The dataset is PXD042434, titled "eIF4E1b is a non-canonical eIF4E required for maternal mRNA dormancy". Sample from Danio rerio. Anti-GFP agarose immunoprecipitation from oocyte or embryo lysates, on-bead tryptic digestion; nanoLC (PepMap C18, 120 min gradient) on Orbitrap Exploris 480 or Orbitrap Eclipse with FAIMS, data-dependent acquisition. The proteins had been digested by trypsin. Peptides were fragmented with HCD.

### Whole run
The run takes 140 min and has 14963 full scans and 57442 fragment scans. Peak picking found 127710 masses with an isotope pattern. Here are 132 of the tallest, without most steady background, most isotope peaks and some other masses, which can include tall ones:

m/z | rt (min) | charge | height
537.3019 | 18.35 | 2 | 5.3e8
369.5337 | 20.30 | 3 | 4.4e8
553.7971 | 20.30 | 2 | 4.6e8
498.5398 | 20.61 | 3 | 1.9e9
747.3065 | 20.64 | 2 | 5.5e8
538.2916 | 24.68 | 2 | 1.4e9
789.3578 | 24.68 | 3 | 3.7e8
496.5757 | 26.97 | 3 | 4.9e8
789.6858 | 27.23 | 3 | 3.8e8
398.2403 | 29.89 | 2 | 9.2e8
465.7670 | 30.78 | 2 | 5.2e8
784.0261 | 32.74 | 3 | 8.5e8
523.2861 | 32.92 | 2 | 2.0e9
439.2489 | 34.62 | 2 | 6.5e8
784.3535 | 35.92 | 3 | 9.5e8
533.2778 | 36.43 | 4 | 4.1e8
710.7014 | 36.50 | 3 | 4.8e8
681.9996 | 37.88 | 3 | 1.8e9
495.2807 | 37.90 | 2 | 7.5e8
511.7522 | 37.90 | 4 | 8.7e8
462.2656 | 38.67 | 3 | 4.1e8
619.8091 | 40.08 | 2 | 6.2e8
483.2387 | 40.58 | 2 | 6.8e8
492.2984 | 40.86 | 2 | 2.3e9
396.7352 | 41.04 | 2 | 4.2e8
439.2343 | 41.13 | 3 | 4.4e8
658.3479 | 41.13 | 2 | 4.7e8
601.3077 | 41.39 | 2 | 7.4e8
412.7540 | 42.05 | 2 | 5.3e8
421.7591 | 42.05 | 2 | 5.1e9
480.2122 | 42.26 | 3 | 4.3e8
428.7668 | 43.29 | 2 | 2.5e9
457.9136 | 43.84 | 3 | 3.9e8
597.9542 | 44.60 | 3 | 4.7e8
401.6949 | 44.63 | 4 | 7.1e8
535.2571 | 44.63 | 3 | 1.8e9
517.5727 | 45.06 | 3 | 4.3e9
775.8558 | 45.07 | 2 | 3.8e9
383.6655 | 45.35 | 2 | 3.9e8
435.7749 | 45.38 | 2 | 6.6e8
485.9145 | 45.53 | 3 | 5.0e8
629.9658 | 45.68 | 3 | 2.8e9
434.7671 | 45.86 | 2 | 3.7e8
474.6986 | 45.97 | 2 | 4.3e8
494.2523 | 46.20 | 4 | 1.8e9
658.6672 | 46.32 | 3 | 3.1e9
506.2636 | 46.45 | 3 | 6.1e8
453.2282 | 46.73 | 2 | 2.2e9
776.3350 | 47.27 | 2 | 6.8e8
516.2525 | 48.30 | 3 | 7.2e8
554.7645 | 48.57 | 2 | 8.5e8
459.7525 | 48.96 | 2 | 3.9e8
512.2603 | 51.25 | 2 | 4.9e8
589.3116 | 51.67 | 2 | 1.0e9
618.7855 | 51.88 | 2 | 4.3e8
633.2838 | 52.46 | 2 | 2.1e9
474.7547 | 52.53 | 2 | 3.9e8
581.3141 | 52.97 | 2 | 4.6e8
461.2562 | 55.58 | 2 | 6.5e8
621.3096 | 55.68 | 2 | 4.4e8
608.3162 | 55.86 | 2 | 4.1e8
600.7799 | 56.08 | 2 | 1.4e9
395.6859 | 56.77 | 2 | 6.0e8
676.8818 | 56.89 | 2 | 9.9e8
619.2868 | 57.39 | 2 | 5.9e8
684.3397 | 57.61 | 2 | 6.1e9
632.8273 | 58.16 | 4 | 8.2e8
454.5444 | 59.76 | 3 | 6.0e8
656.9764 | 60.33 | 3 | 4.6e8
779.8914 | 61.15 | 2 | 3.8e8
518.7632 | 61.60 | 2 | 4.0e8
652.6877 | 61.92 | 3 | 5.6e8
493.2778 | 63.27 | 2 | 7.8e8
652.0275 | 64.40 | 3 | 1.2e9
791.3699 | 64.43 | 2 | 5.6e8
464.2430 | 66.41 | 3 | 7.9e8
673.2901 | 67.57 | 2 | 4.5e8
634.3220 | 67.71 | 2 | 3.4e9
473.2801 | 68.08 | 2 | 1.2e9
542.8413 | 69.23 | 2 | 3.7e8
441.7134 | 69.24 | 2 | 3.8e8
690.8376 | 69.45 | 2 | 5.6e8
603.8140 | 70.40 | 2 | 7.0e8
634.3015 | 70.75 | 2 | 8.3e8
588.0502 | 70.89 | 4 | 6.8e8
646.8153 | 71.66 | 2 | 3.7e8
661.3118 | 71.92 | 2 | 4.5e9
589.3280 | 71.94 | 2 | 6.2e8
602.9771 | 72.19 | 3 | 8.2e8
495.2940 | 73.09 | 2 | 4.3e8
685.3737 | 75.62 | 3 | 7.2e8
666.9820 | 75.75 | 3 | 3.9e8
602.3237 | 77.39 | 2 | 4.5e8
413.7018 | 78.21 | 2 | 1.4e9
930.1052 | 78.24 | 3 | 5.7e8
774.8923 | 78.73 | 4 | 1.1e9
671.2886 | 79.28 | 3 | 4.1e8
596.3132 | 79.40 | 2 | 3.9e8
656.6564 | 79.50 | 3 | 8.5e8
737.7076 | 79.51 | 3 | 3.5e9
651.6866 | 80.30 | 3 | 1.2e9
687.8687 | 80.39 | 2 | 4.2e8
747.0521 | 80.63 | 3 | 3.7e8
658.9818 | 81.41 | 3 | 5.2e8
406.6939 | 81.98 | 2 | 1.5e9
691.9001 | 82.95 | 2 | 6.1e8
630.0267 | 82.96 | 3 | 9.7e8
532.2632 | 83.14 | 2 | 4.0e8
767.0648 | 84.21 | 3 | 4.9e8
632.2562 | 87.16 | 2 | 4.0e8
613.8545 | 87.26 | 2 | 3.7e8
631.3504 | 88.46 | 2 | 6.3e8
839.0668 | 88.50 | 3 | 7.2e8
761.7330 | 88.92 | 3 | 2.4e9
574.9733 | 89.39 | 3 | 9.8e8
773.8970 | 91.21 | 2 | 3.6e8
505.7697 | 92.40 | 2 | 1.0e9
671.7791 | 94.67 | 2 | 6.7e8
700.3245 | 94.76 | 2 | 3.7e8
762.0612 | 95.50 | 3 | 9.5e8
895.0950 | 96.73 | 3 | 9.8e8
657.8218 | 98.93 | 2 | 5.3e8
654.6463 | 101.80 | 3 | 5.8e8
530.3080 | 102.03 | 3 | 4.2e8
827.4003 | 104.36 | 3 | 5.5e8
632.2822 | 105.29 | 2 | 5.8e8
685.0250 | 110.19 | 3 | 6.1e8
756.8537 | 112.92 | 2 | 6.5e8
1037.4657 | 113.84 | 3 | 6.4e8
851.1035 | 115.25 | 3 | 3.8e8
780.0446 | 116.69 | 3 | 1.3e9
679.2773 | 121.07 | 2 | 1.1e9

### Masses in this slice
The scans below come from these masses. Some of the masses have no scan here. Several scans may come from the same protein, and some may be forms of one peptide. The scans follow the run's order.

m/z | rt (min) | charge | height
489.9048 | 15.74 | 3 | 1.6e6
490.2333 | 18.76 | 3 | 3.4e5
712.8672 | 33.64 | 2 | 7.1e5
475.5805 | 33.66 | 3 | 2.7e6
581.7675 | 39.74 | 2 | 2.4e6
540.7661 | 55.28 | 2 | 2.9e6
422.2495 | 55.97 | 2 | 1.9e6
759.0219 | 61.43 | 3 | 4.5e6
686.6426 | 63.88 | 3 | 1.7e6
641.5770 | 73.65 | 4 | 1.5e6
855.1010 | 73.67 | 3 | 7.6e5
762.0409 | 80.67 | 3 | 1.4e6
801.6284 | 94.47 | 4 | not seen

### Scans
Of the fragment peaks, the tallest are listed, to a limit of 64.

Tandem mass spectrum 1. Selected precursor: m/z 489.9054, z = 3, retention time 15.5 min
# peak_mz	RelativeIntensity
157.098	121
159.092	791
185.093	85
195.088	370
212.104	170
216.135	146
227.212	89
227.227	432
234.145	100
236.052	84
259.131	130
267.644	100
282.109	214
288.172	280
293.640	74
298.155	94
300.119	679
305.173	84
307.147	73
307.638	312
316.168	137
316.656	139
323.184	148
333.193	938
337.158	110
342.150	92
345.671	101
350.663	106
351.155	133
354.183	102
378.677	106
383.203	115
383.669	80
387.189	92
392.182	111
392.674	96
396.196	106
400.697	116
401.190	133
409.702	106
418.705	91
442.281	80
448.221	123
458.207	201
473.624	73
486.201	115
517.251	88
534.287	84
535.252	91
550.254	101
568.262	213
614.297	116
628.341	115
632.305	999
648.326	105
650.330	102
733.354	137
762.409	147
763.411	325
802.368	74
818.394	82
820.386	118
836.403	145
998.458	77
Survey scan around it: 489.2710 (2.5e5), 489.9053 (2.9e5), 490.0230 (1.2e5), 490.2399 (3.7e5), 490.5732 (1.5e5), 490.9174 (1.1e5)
Top hit: HGKPNNSTPSDWK
ID confidence: firm, 99%
Annotation: {"157.098": "internal-PS-CO", "159.092": "immonium W", "185.093": "internal-PS", "195.088": "b(2)", "212.104": "internal-PN", "259.131": "b(5)-NH3(2+)", "267.644": "b(5)(2+)", "282.109": "internal-PSD-H2O", "300.119": "internal-PSD", "305.173": "b(3)-H2O", "316.168": "y(2)-NH3", "316.656": "y(5)(2+)", "323.184": "b(3)", "333.193": "y(2)", "409.702": "b(8)-H2O(2+)", "418.705": "b(8)(2+)", "448.221": "y(3)", "486.201": "internal-PSDW", "517.251": "b(5)-NH3", "535.252": "y(4)", "568.262": "b(11)(2+)", "614.297": "y(5)-H2O", "632.305": "y(5)", "648.326": "b(6)", "733.354": "y(6)", "802.368": "y(7)-H2O", "818.394": "b(8)-H2O", "820.386": "y(7)", "836.403": "b(8)"}

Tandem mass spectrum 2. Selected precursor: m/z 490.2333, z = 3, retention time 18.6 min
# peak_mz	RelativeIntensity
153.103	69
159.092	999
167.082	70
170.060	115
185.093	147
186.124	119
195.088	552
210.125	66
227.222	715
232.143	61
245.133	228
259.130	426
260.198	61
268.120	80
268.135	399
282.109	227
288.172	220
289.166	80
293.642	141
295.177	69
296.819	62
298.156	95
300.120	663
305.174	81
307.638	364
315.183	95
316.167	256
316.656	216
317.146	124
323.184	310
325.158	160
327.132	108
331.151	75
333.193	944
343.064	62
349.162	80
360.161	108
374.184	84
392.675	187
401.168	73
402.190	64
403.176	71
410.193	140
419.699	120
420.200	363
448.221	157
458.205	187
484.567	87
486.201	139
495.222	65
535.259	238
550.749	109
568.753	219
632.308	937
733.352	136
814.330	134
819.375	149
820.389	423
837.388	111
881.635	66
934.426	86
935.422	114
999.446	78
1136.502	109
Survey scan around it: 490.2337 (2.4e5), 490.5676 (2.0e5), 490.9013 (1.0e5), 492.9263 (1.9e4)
Relative to scan 1, the neutral mass is about 0.98 Da heavier. The peaks in common include that scan's b(3), y(2), y(3), y(4), y(5), y(5)(2+), y(6) and y(7). Moved by the same mass, divided by the ion's charge: scan 1's b(8) to 837.388, b(11)(2+) to 568.753.
Top hit: HGKPNN(+0.98)STPSDWK
ID confidence: tentative, 55%
Alternatives: HGKPN(+0.98)NSTPSDWK - tentative, 40%
Annotation for the leading candidate: {"159.092": "immonium W", "167.082": "internal-PS-H2O", "185.093": "internal-PS", "186.124": "internal-GK", "195.088": "b(2)", "259.130": "b(5)-NH3(2+)", "282.109": "internal-PSD-H2O", "300.120": "internal-PSD", "305.174": "b(3)-H2O", "315.183": "y(2)-H2O", "316.167": "y(2)-NH3", "316.656": "y(5)(2+)", "323.184": "b(3)", "325.158": "b(6)(2+)", "327.132": "internal-PNN(+0.98)", "333.193": "y(2)", "360.161": "b(7)-NH3(2+)", "401.168": "internal-N(+0.98)STP", "410.193": "b(8)-H2O(2+)", "448.221": "y(3)", "486.201": "internal-PSDW", "535.259": "y(4)", "568.753": "b(11)(2+)", "632.308": "y(5)", "733.352": "y(6)", "819.375": "b(8)-H2O", "820.389": "y(7)", "837.388": "b(8)", "935.422": "y(8)", "1136.502": "b(11)"}

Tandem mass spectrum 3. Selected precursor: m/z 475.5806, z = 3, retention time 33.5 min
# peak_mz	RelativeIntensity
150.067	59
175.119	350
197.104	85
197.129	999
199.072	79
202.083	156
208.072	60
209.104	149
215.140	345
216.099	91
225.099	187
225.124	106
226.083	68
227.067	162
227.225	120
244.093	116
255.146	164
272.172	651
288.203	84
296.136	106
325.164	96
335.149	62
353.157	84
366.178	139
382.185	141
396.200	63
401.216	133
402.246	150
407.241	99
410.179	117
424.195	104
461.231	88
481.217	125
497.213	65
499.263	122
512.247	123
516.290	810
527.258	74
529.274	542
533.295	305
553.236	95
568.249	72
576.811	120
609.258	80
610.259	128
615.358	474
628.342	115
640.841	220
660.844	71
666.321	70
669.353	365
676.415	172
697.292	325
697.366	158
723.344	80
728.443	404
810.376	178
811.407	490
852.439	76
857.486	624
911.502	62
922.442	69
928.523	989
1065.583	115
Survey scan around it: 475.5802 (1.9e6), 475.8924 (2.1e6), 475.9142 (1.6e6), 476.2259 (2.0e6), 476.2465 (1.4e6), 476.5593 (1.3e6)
Top hit: SGGASHAELVNNLR
ID confidence: firm, 99%
Annotation: {"175.119": "y(1)", "197.104": "internal-SH-CO", "202.083": "b(3)", "209.104": "internal-HA", "216.099": "internal-GAS", "225.099": "internal-SH", "288.203": "y(2)", "296.136": "internal-ASH", "353.157": "internal-GASH", "402.246": "y(3)", "497.213": "b(6)", "499.263": "y(4)-NH3", "512.247": "b(11)(2+)", "516.290": "y(4)", "533.295": "y(9)(2+)", "568.249": "b(7)", "576.811": "y(10)(2+)", "615.358": "y(5)", "640.841": "y(12)(2+)", "660.844": "y(13)-NH3(2+)", "669.353": "y(13)(2+)", "697.292": "b(8)", "728.443": "y(6)", "810.376": "b(9)", "857.486": "y(7)", "911.502": "y(8)-NH3", "928.523": "y(8)", "1065.583": "y(9)"}

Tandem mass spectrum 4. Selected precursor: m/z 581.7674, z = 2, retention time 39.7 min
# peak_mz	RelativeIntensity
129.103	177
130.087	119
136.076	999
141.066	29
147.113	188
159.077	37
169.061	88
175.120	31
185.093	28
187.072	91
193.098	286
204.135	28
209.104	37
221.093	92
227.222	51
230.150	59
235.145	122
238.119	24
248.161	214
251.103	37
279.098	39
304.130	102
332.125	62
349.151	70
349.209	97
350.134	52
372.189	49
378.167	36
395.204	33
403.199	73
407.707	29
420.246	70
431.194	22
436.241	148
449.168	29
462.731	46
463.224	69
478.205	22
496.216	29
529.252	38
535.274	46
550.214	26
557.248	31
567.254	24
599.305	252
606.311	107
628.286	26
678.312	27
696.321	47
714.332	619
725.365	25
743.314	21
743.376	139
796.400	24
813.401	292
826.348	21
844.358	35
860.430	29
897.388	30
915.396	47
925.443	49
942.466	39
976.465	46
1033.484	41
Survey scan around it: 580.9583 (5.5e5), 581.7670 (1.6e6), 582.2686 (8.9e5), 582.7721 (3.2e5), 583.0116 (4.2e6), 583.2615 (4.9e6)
Top hit: EGYVDYSTTK
ID confidence: firm, 99%
Annotation: {"129.103": "y(1)-H2O", "130.087": "y(1)-NH3", "136.076": "immonium Y", "147.113": "y(1)", "159.077": "a(2)", "169.061": "b(2)-H2O", "187.072": "b(2)", "193.098": "internal-GY-CO", "221.093": "internal-GY", "230.150": "y(2)-H2O", "248.161": "y(2)", "251.103": "internal-YS", "279.098": "internal-DY", "332.125": "b(3)-H2O", "349.209": "y(3)", "350.134": "b(3)", "378.167": "internal-YVD", "431.194": "b(4)-H2O", "436.241": "y(4)", "599.305": "y(5)", "696.321": "y(6)-H2O", "714.332": "y(6)", "813.401": "y(7)", "976.465": "y(8)", "1033.484": "y(9)"}

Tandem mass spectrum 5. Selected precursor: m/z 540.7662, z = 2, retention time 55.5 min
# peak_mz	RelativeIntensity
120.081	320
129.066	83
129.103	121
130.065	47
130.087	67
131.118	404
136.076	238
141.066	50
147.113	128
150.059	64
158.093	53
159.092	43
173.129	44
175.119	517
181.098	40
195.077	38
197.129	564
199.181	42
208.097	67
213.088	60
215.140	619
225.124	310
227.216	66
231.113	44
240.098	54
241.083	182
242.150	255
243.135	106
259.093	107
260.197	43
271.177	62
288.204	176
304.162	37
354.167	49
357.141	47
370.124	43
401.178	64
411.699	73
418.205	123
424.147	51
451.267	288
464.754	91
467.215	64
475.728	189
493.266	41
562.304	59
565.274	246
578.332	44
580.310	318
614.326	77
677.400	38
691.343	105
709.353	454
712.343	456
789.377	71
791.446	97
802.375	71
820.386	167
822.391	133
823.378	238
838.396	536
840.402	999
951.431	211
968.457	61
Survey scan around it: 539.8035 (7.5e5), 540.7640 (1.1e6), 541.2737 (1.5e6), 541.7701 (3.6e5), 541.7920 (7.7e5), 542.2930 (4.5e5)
Top hit: ELEEEYLR
ID confidence: firm, 98%
Annotation: {"136.076": "immonium Y", "158.093": "y(1)-NH3", "175.119": "y(1)", "215.140": "a(2)", "225.124": "b(2)-H2O", "243.135": "b(2)", "271.177": "y(2)-NH3", "288.204": "y(2)", "354.167": "b(3)-H2O", "451.267": "y(3)", "562.304": "y(4)-H2O", "580.310": "y(4)", "691.343": "y(5)-H2O", "709.353": "y(5)", "820.386": "y(6)-H2O", "838.396": "y(6)"}
Apparently also in the isolation window: LQQFFNER/2 at m/z 541.28, with b(2) 242.150, y(2) 304.162, y(3) 418.205, y(4) 565.274, y(5) 712.343, y(6) 840.402, y(7) 968.457

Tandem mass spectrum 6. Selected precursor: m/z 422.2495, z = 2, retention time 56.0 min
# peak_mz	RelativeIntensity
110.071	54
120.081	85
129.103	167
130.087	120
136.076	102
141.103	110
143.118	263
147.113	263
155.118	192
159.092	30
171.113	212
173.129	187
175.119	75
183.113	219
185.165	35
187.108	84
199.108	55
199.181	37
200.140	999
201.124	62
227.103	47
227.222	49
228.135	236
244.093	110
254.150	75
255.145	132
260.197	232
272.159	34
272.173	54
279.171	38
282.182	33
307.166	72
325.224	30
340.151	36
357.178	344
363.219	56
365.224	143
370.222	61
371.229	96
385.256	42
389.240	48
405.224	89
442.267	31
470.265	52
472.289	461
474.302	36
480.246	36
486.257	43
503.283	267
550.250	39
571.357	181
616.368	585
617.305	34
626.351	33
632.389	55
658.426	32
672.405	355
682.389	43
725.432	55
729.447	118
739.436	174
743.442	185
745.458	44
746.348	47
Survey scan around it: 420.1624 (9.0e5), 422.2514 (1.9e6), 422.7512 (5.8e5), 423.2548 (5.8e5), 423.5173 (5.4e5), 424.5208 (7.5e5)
Top hit: unknown

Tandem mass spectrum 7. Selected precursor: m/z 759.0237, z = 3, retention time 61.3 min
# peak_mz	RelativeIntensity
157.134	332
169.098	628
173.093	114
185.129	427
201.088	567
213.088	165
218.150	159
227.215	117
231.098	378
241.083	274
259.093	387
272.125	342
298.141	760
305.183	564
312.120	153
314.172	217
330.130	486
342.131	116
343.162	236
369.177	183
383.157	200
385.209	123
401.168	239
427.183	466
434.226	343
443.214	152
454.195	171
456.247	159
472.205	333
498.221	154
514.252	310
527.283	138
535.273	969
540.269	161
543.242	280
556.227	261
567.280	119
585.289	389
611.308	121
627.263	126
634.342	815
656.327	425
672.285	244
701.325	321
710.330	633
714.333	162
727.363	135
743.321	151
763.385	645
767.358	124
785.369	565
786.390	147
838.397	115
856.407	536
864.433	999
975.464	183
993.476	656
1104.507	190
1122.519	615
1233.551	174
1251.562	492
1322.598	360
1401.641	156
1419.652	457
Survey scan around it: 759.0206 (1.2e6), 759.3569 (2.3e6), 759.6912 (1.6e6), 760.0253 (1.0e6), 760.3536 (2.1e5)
Top hit: LAEEAAAEAPAEEETEVTESAK
ID confidence: firm, 99%
Annotation: {"157.134": "a(2)", "169.098": "internal-AP", "173.093": "internal-AE-CO", "185.129": "b(2)", "201.088": "internal-AE", "213.088": "internal-ET-H2O", "218.150": "y(2)", "231.098": "internal-ET", "241.083": "internal-EE-H2O", "259.093": "internal-EE", "272.125": "internal-EAA", "298.141": "internal-EAP", "305.183": "y(3)", "312.120": "internal-AEE-H2O", "314.172": "b(3)", "330.130": "internal-AEE", "343.162": "internal-EAAA", "369.177": "internal-AEAP", "401.168": "internal-AEEA", "427.183": "internal-PAEE", "434.226": "y(4)", "443.214": "b(4)", "514.252": "b(5)", "535.273": "y(5)", "556.227": "internal-PAEEE", "567.280": "b(6)-H2O", "585.289": "b(6)", "634.342": "y(6)", "656.327": "b(7)", "701.325": "y(13)-H2O(2+)", "710.330": "y(13)(2+)", "763.385": "y(7)", "767.358": "b(8)-H2O", "785.369": "b(8)", "838.397": "b(9)-H2O", "856.407": "b(9)", "864.433": "y(8)", "975.464": "y(9)-H2O", "993.476": "y(9)", "1104.507": "y(10)-H2O", "1122.519": "y(10)", "1233.551": "y(11)-H2O", "1251.562": "y(11)", "1322.598": "y(12)", "1401.641": "y(13)-H2O", "1419.652": "y(13)"}

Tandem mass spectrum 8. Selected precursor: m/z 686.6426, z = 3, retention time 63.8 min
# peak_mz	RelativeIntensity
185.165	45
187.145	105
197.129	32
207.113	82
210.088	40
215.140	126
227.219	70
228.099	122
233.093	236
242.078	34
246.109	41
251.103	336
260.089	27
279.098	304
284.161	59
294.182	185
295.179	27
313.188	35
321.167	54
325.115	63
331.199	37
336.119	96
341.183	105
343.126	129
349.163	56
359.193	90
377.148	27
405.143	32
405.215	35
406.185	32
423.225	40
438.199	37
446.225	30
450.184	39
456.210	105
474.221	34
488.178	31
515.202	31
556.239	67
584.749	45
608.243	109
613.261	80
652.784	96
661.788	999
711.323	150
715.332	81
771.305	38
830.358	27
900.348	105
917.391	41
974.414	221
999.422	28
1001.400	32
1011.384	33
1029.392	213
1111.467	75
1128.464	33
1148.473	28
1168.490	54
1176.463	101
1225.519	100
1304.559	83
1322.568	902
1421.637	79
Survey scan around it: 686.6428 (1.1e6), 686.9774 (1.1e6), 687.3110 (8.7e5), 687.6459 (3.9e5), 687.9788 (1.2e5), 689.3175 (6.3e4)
Top hit: YDGSTIVPGGHGSDYEEFK
ID confidence: firm, 99%
Annotation: {"187.145": "internal-TI-CO", "197.129": "internal-VP", "215.140": "internal-TI", "228.099": "internal-GST-H2O", "242.078": "internal-DGS-H2O", "246.109": "internal-GST", "251.103": "a(2)", "260.089": "internal-DGS", "279.098": "b(2)", "294.182": "y(2)", "336.119": "b(3)", "349.163": "y(5)-H2O(2+)", "359.193": "internal-GSTI", "405.143": "b(4)-H2O", "405.215": "y(3)-H2O", "406.185": "internal-PGGHG", "423.225": "y(3)", "556.239": "y(9)(2+)", "584.749": "y(10)(2+)", "613.261": "y(11)(2+)", "652.784": "y(12)-H2O(2+)", "661.788": "y(12)(2+)", "711.323": "y(13)(2+)", "715.332": "y(5)", "830.358": "y(6)", "917.391": "y(7)", "974.414": "y(8)", "1111.467": "y(9)", "1168.490": "y(10)", "1225.519": "y(11)", "1304.559": "y(12)-H2O", "1322.568": "y(12)", "1421.637": "y(13)"}

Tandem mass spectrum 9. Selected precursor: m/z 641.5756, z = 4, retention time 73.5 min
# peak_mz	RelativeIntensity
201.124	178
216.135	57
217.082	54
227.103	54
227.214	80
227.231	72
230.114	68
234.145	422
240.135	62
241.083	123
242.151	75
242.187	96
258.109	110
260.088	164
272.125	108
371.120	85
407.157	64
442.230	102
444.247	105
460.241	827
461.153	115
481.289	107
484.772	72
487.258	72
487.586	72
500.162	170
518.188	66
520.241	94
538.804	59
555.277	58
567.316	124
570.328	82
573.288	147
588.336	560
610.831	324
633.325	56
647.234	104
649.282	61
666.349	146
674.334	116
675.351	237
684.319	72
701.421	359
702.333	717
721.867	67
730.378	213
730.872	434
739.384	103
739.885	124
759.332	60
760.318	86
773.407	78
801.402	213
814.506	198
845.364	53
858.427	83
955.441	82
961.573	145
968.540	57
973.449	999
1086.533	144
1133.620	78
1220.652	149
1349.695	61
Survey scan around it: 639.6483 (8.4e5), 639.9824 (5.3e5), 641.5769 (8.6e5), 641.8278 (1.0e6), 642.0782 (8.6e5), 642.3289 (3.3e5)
Top hit: KISDEEVGDIQESGDFLIKPESK
ID confidence: firm, 99%
Annotation: {"201.124": "internal-IS", "216.135": "y(2)-H2O", "217.082": "internal-ES", "227.103": "internal-PE", "230.114": "internal-QE-CO", "234.145": "y(2)", "242.151": "internal-IQ", "242.187": "b(2)", "258.109": "internal-QE", "260.088": "internal-SGD", "272.125": "internal-VGD", "407.157": "internal-SGDF", "442.230": "y(4)-H2O", "444.247": "b(4)", "460.241": "y(4)", "461.153": "internal-SDEE", "481.289": "y(8)(2+)", "538.804": "y(9)(2+)", "555.277": "b(5)-H2O", "567.316": "y(10)(2+)", "570.328": "y(5)-H2O", "573.288": "b(5)", "588.336": "y(5)", "610.831": "y(11)(2+)", "666.349": "y(12)-H2O(2+)", "674.334": "a(6)", "675.351": "y(12)(2+)", "684.319": "b(6)-H2O", "701.421": "y(6)", "702.333": "b(6)", "730.378": "y(13)-H2O(2+)", "730.872": "y(13)-NH3(2+)", "739.384": "y(13)(2+)", "739.885": "y(13)(2+) iso1", "773.407": "a(7)", "801.402": "b(7)", "814.506": "y(7)", "858.427": "b(8)", "955.441": "b(9)-H2O", "961.573": "y(8)", "973.449": "b(9)", "1086.533": "b(10)", "1133.620": "y(10)", "1220.652": "y(11)", "1349.695": "y(12)"}

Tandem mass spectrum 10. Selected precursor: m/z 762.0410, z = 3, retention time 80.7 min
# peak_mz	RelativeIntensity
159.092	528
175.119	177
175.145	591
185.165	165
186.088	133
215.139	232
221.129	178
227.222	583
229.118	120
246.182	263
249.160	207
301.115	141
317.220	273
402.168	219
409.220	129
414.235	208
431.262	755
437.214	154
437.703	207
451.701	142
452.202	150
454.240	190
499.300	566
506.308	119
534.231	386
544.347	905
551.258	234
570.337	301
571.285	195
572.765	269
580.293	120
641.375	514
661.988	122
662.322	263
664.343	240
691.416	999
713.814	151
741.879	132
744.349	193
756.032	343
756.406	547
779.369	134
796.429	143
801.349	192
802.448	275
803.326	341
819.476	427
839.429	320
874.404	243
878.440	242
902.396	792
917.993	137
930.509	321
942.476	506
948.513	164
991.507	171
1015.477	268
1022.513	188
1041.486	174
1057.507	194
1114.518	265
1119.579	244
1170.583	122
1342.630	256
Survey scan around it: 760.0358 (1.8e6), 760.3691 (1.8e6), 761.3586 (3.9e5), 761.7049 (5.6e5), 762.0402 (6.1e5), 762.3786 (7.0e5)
Top hit: ITDVTHSTMQLDWDAAPGAVR
ID confidence: good, 90%
Annotation: {"159.092": "immonium W", "175.119": "y(1)", "215.139": "b(2)", "499.300": "y(5)", "570.337": "y(6)", "641.375": "y(7)", "756.032": "precursor-H2O(3+)", "756.406": "y(8)", "942.476": "y(9)", "1057.507": "y(10)", "1114.518": "b(10)", "1170.583": "y(11)", "1342.630": "b(12)"}

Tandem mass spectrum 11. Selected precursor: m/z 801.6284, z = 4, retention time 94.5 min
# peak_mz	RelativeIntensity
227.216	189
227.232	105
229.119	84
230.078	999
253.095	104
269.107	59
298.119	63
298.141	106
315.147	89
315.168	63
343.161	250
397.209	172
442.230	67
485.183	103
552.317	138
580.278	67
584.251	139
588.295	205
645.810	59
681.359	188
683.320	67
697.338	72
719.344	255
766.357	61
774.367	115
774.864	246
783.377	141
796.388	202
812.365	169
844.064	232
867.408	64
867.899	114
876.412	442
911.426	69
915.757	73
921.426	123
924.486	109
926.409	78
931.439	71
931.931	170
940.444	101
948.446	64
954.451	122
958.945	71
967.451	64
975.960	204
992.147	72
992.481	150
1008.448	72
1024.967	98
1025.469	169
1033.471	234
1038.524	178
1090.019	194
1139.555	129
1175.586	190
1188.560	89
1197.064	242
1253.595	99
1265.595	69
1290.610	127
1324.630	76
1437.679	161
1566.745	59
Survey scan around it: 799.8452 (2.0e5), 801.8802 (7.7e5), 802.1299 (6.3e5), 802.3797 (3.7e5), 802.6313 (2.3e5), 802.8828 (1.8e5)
Top hit: DNLVTMHDVLDAQWQFDHNKDETYLR
ID confidence: firm, 99%
Annotation: {"229.119": "internal-LD", "230.078": "b(2)", "253.095": "internal-HD", "269.107": "internal-MH", "315.147": "internal-QW", "315.168": "a(3)", "343.161": "b(3)", "442.230": "b(4)", "485.183": "internal-TMHD", "552.317": "y(4)", "588.295": "y(9)(2+)", "645.810": "y(10)(2+)", "681.359": "y(5)", "719.344": "y(11)(2+)", "774.367": "y(12)-H2O(2+)", "774.864": "y(12)-NH3(2+)", "783.377": "y(12)(2+)", "796.388": "y(6)", "844.064": "y(20)(3+)", "867.408": "y(13)-H2O(2+)", "867.899": "y(13)-NH3(2+)", "876.412": "y(13)(2+)", "921.426": "y(22)(3+)", "924.486": "y(7)", "926.409": "b(8)", "931.439": "y(14)-H2O(2+)", "931.931": "y(14)-NH3(2+)", "940.444": "y(14)(2+)", "948.446": "b(16)-H2O(2+)", "954.451": "y(23)(3+)", "967.451": "y(15)-NH3(2+)", "975.960": "y(15)(2+)", "992.147": "y(24)(3+)", "992.481": "y(24)(3+) iso1", "1008.448": "b(9)-NH3", "1024.967": "y(16)-NH3(2+)", "1025.469": "b(9)", "1033.471": "y(16)(2+)", "1038.524": "y(8)", "1090.019": "y(17)(2+)", "1139.555": "y(18)(2+)", "1175.586": "y(9)", "1188.560": "y(19)-NH3(2+)", "1197.064": "y(19)(2+)", "1253.595": "b(11)", "1265.595": "y(20)(2+)", "1290.610": "y(10)", "1324.630": "b(12)", "1437.679": "y(11)"}

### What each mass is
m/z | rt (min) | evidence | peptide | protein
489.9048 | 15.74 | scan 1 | HGKPNNSTPSDWK | dkc1
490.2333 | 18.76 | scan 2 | HGKPNN(+0.98)STPSDWK (site uncertain) | dkc1
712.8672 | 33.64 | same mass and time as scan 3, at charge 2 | SGGASHAELVNNLR | pcmt
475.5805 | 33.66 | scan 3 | SGGASHAELVNNLR | pcmt
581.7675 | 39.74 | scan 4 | EGYVDYSTTK | dkc1
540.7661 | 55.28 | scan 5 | ELEEEYLR | cotl1
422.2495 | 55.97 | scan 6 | unknown | -
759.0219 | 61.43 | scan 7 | LAEEAAAEAPAEEETEVTESAK | dkc1
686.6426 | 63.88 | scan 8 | YDGSTIVPGGHGSDYEEFK | cotl1
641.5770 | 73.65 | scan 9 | KISDEEVGDIQESGDFLIKPESK | dkc1
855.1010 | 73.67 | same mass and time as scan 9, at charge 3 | KISDEEVGDIQESGDFLIKPESK | dkc1
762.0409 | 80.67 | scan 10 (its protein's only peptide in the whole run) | ITDVTHSTMQLDWDAAPGAVR | col12a1a (rests on one peptide)
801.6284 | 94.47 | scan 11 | DNLVTMHDVLDAQWQFDHNKDETYLR | dkc1

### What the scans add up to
- Scans 1, 2, 4, 7, 9 and 11: 5 peptides of H/ACA ribonucleoprotein complex subunit DKC1 (dkc1, F1Q749). These scans cover residues 16-38, 253-278, 396-418 and 469-490 of its 506 residues.
- Scans 5 and 8: 2 peptides of Coactosin-like protein (cotl1, Q6PFT7). These scans cover residues 31-49 and 119-126 of its 142 residues.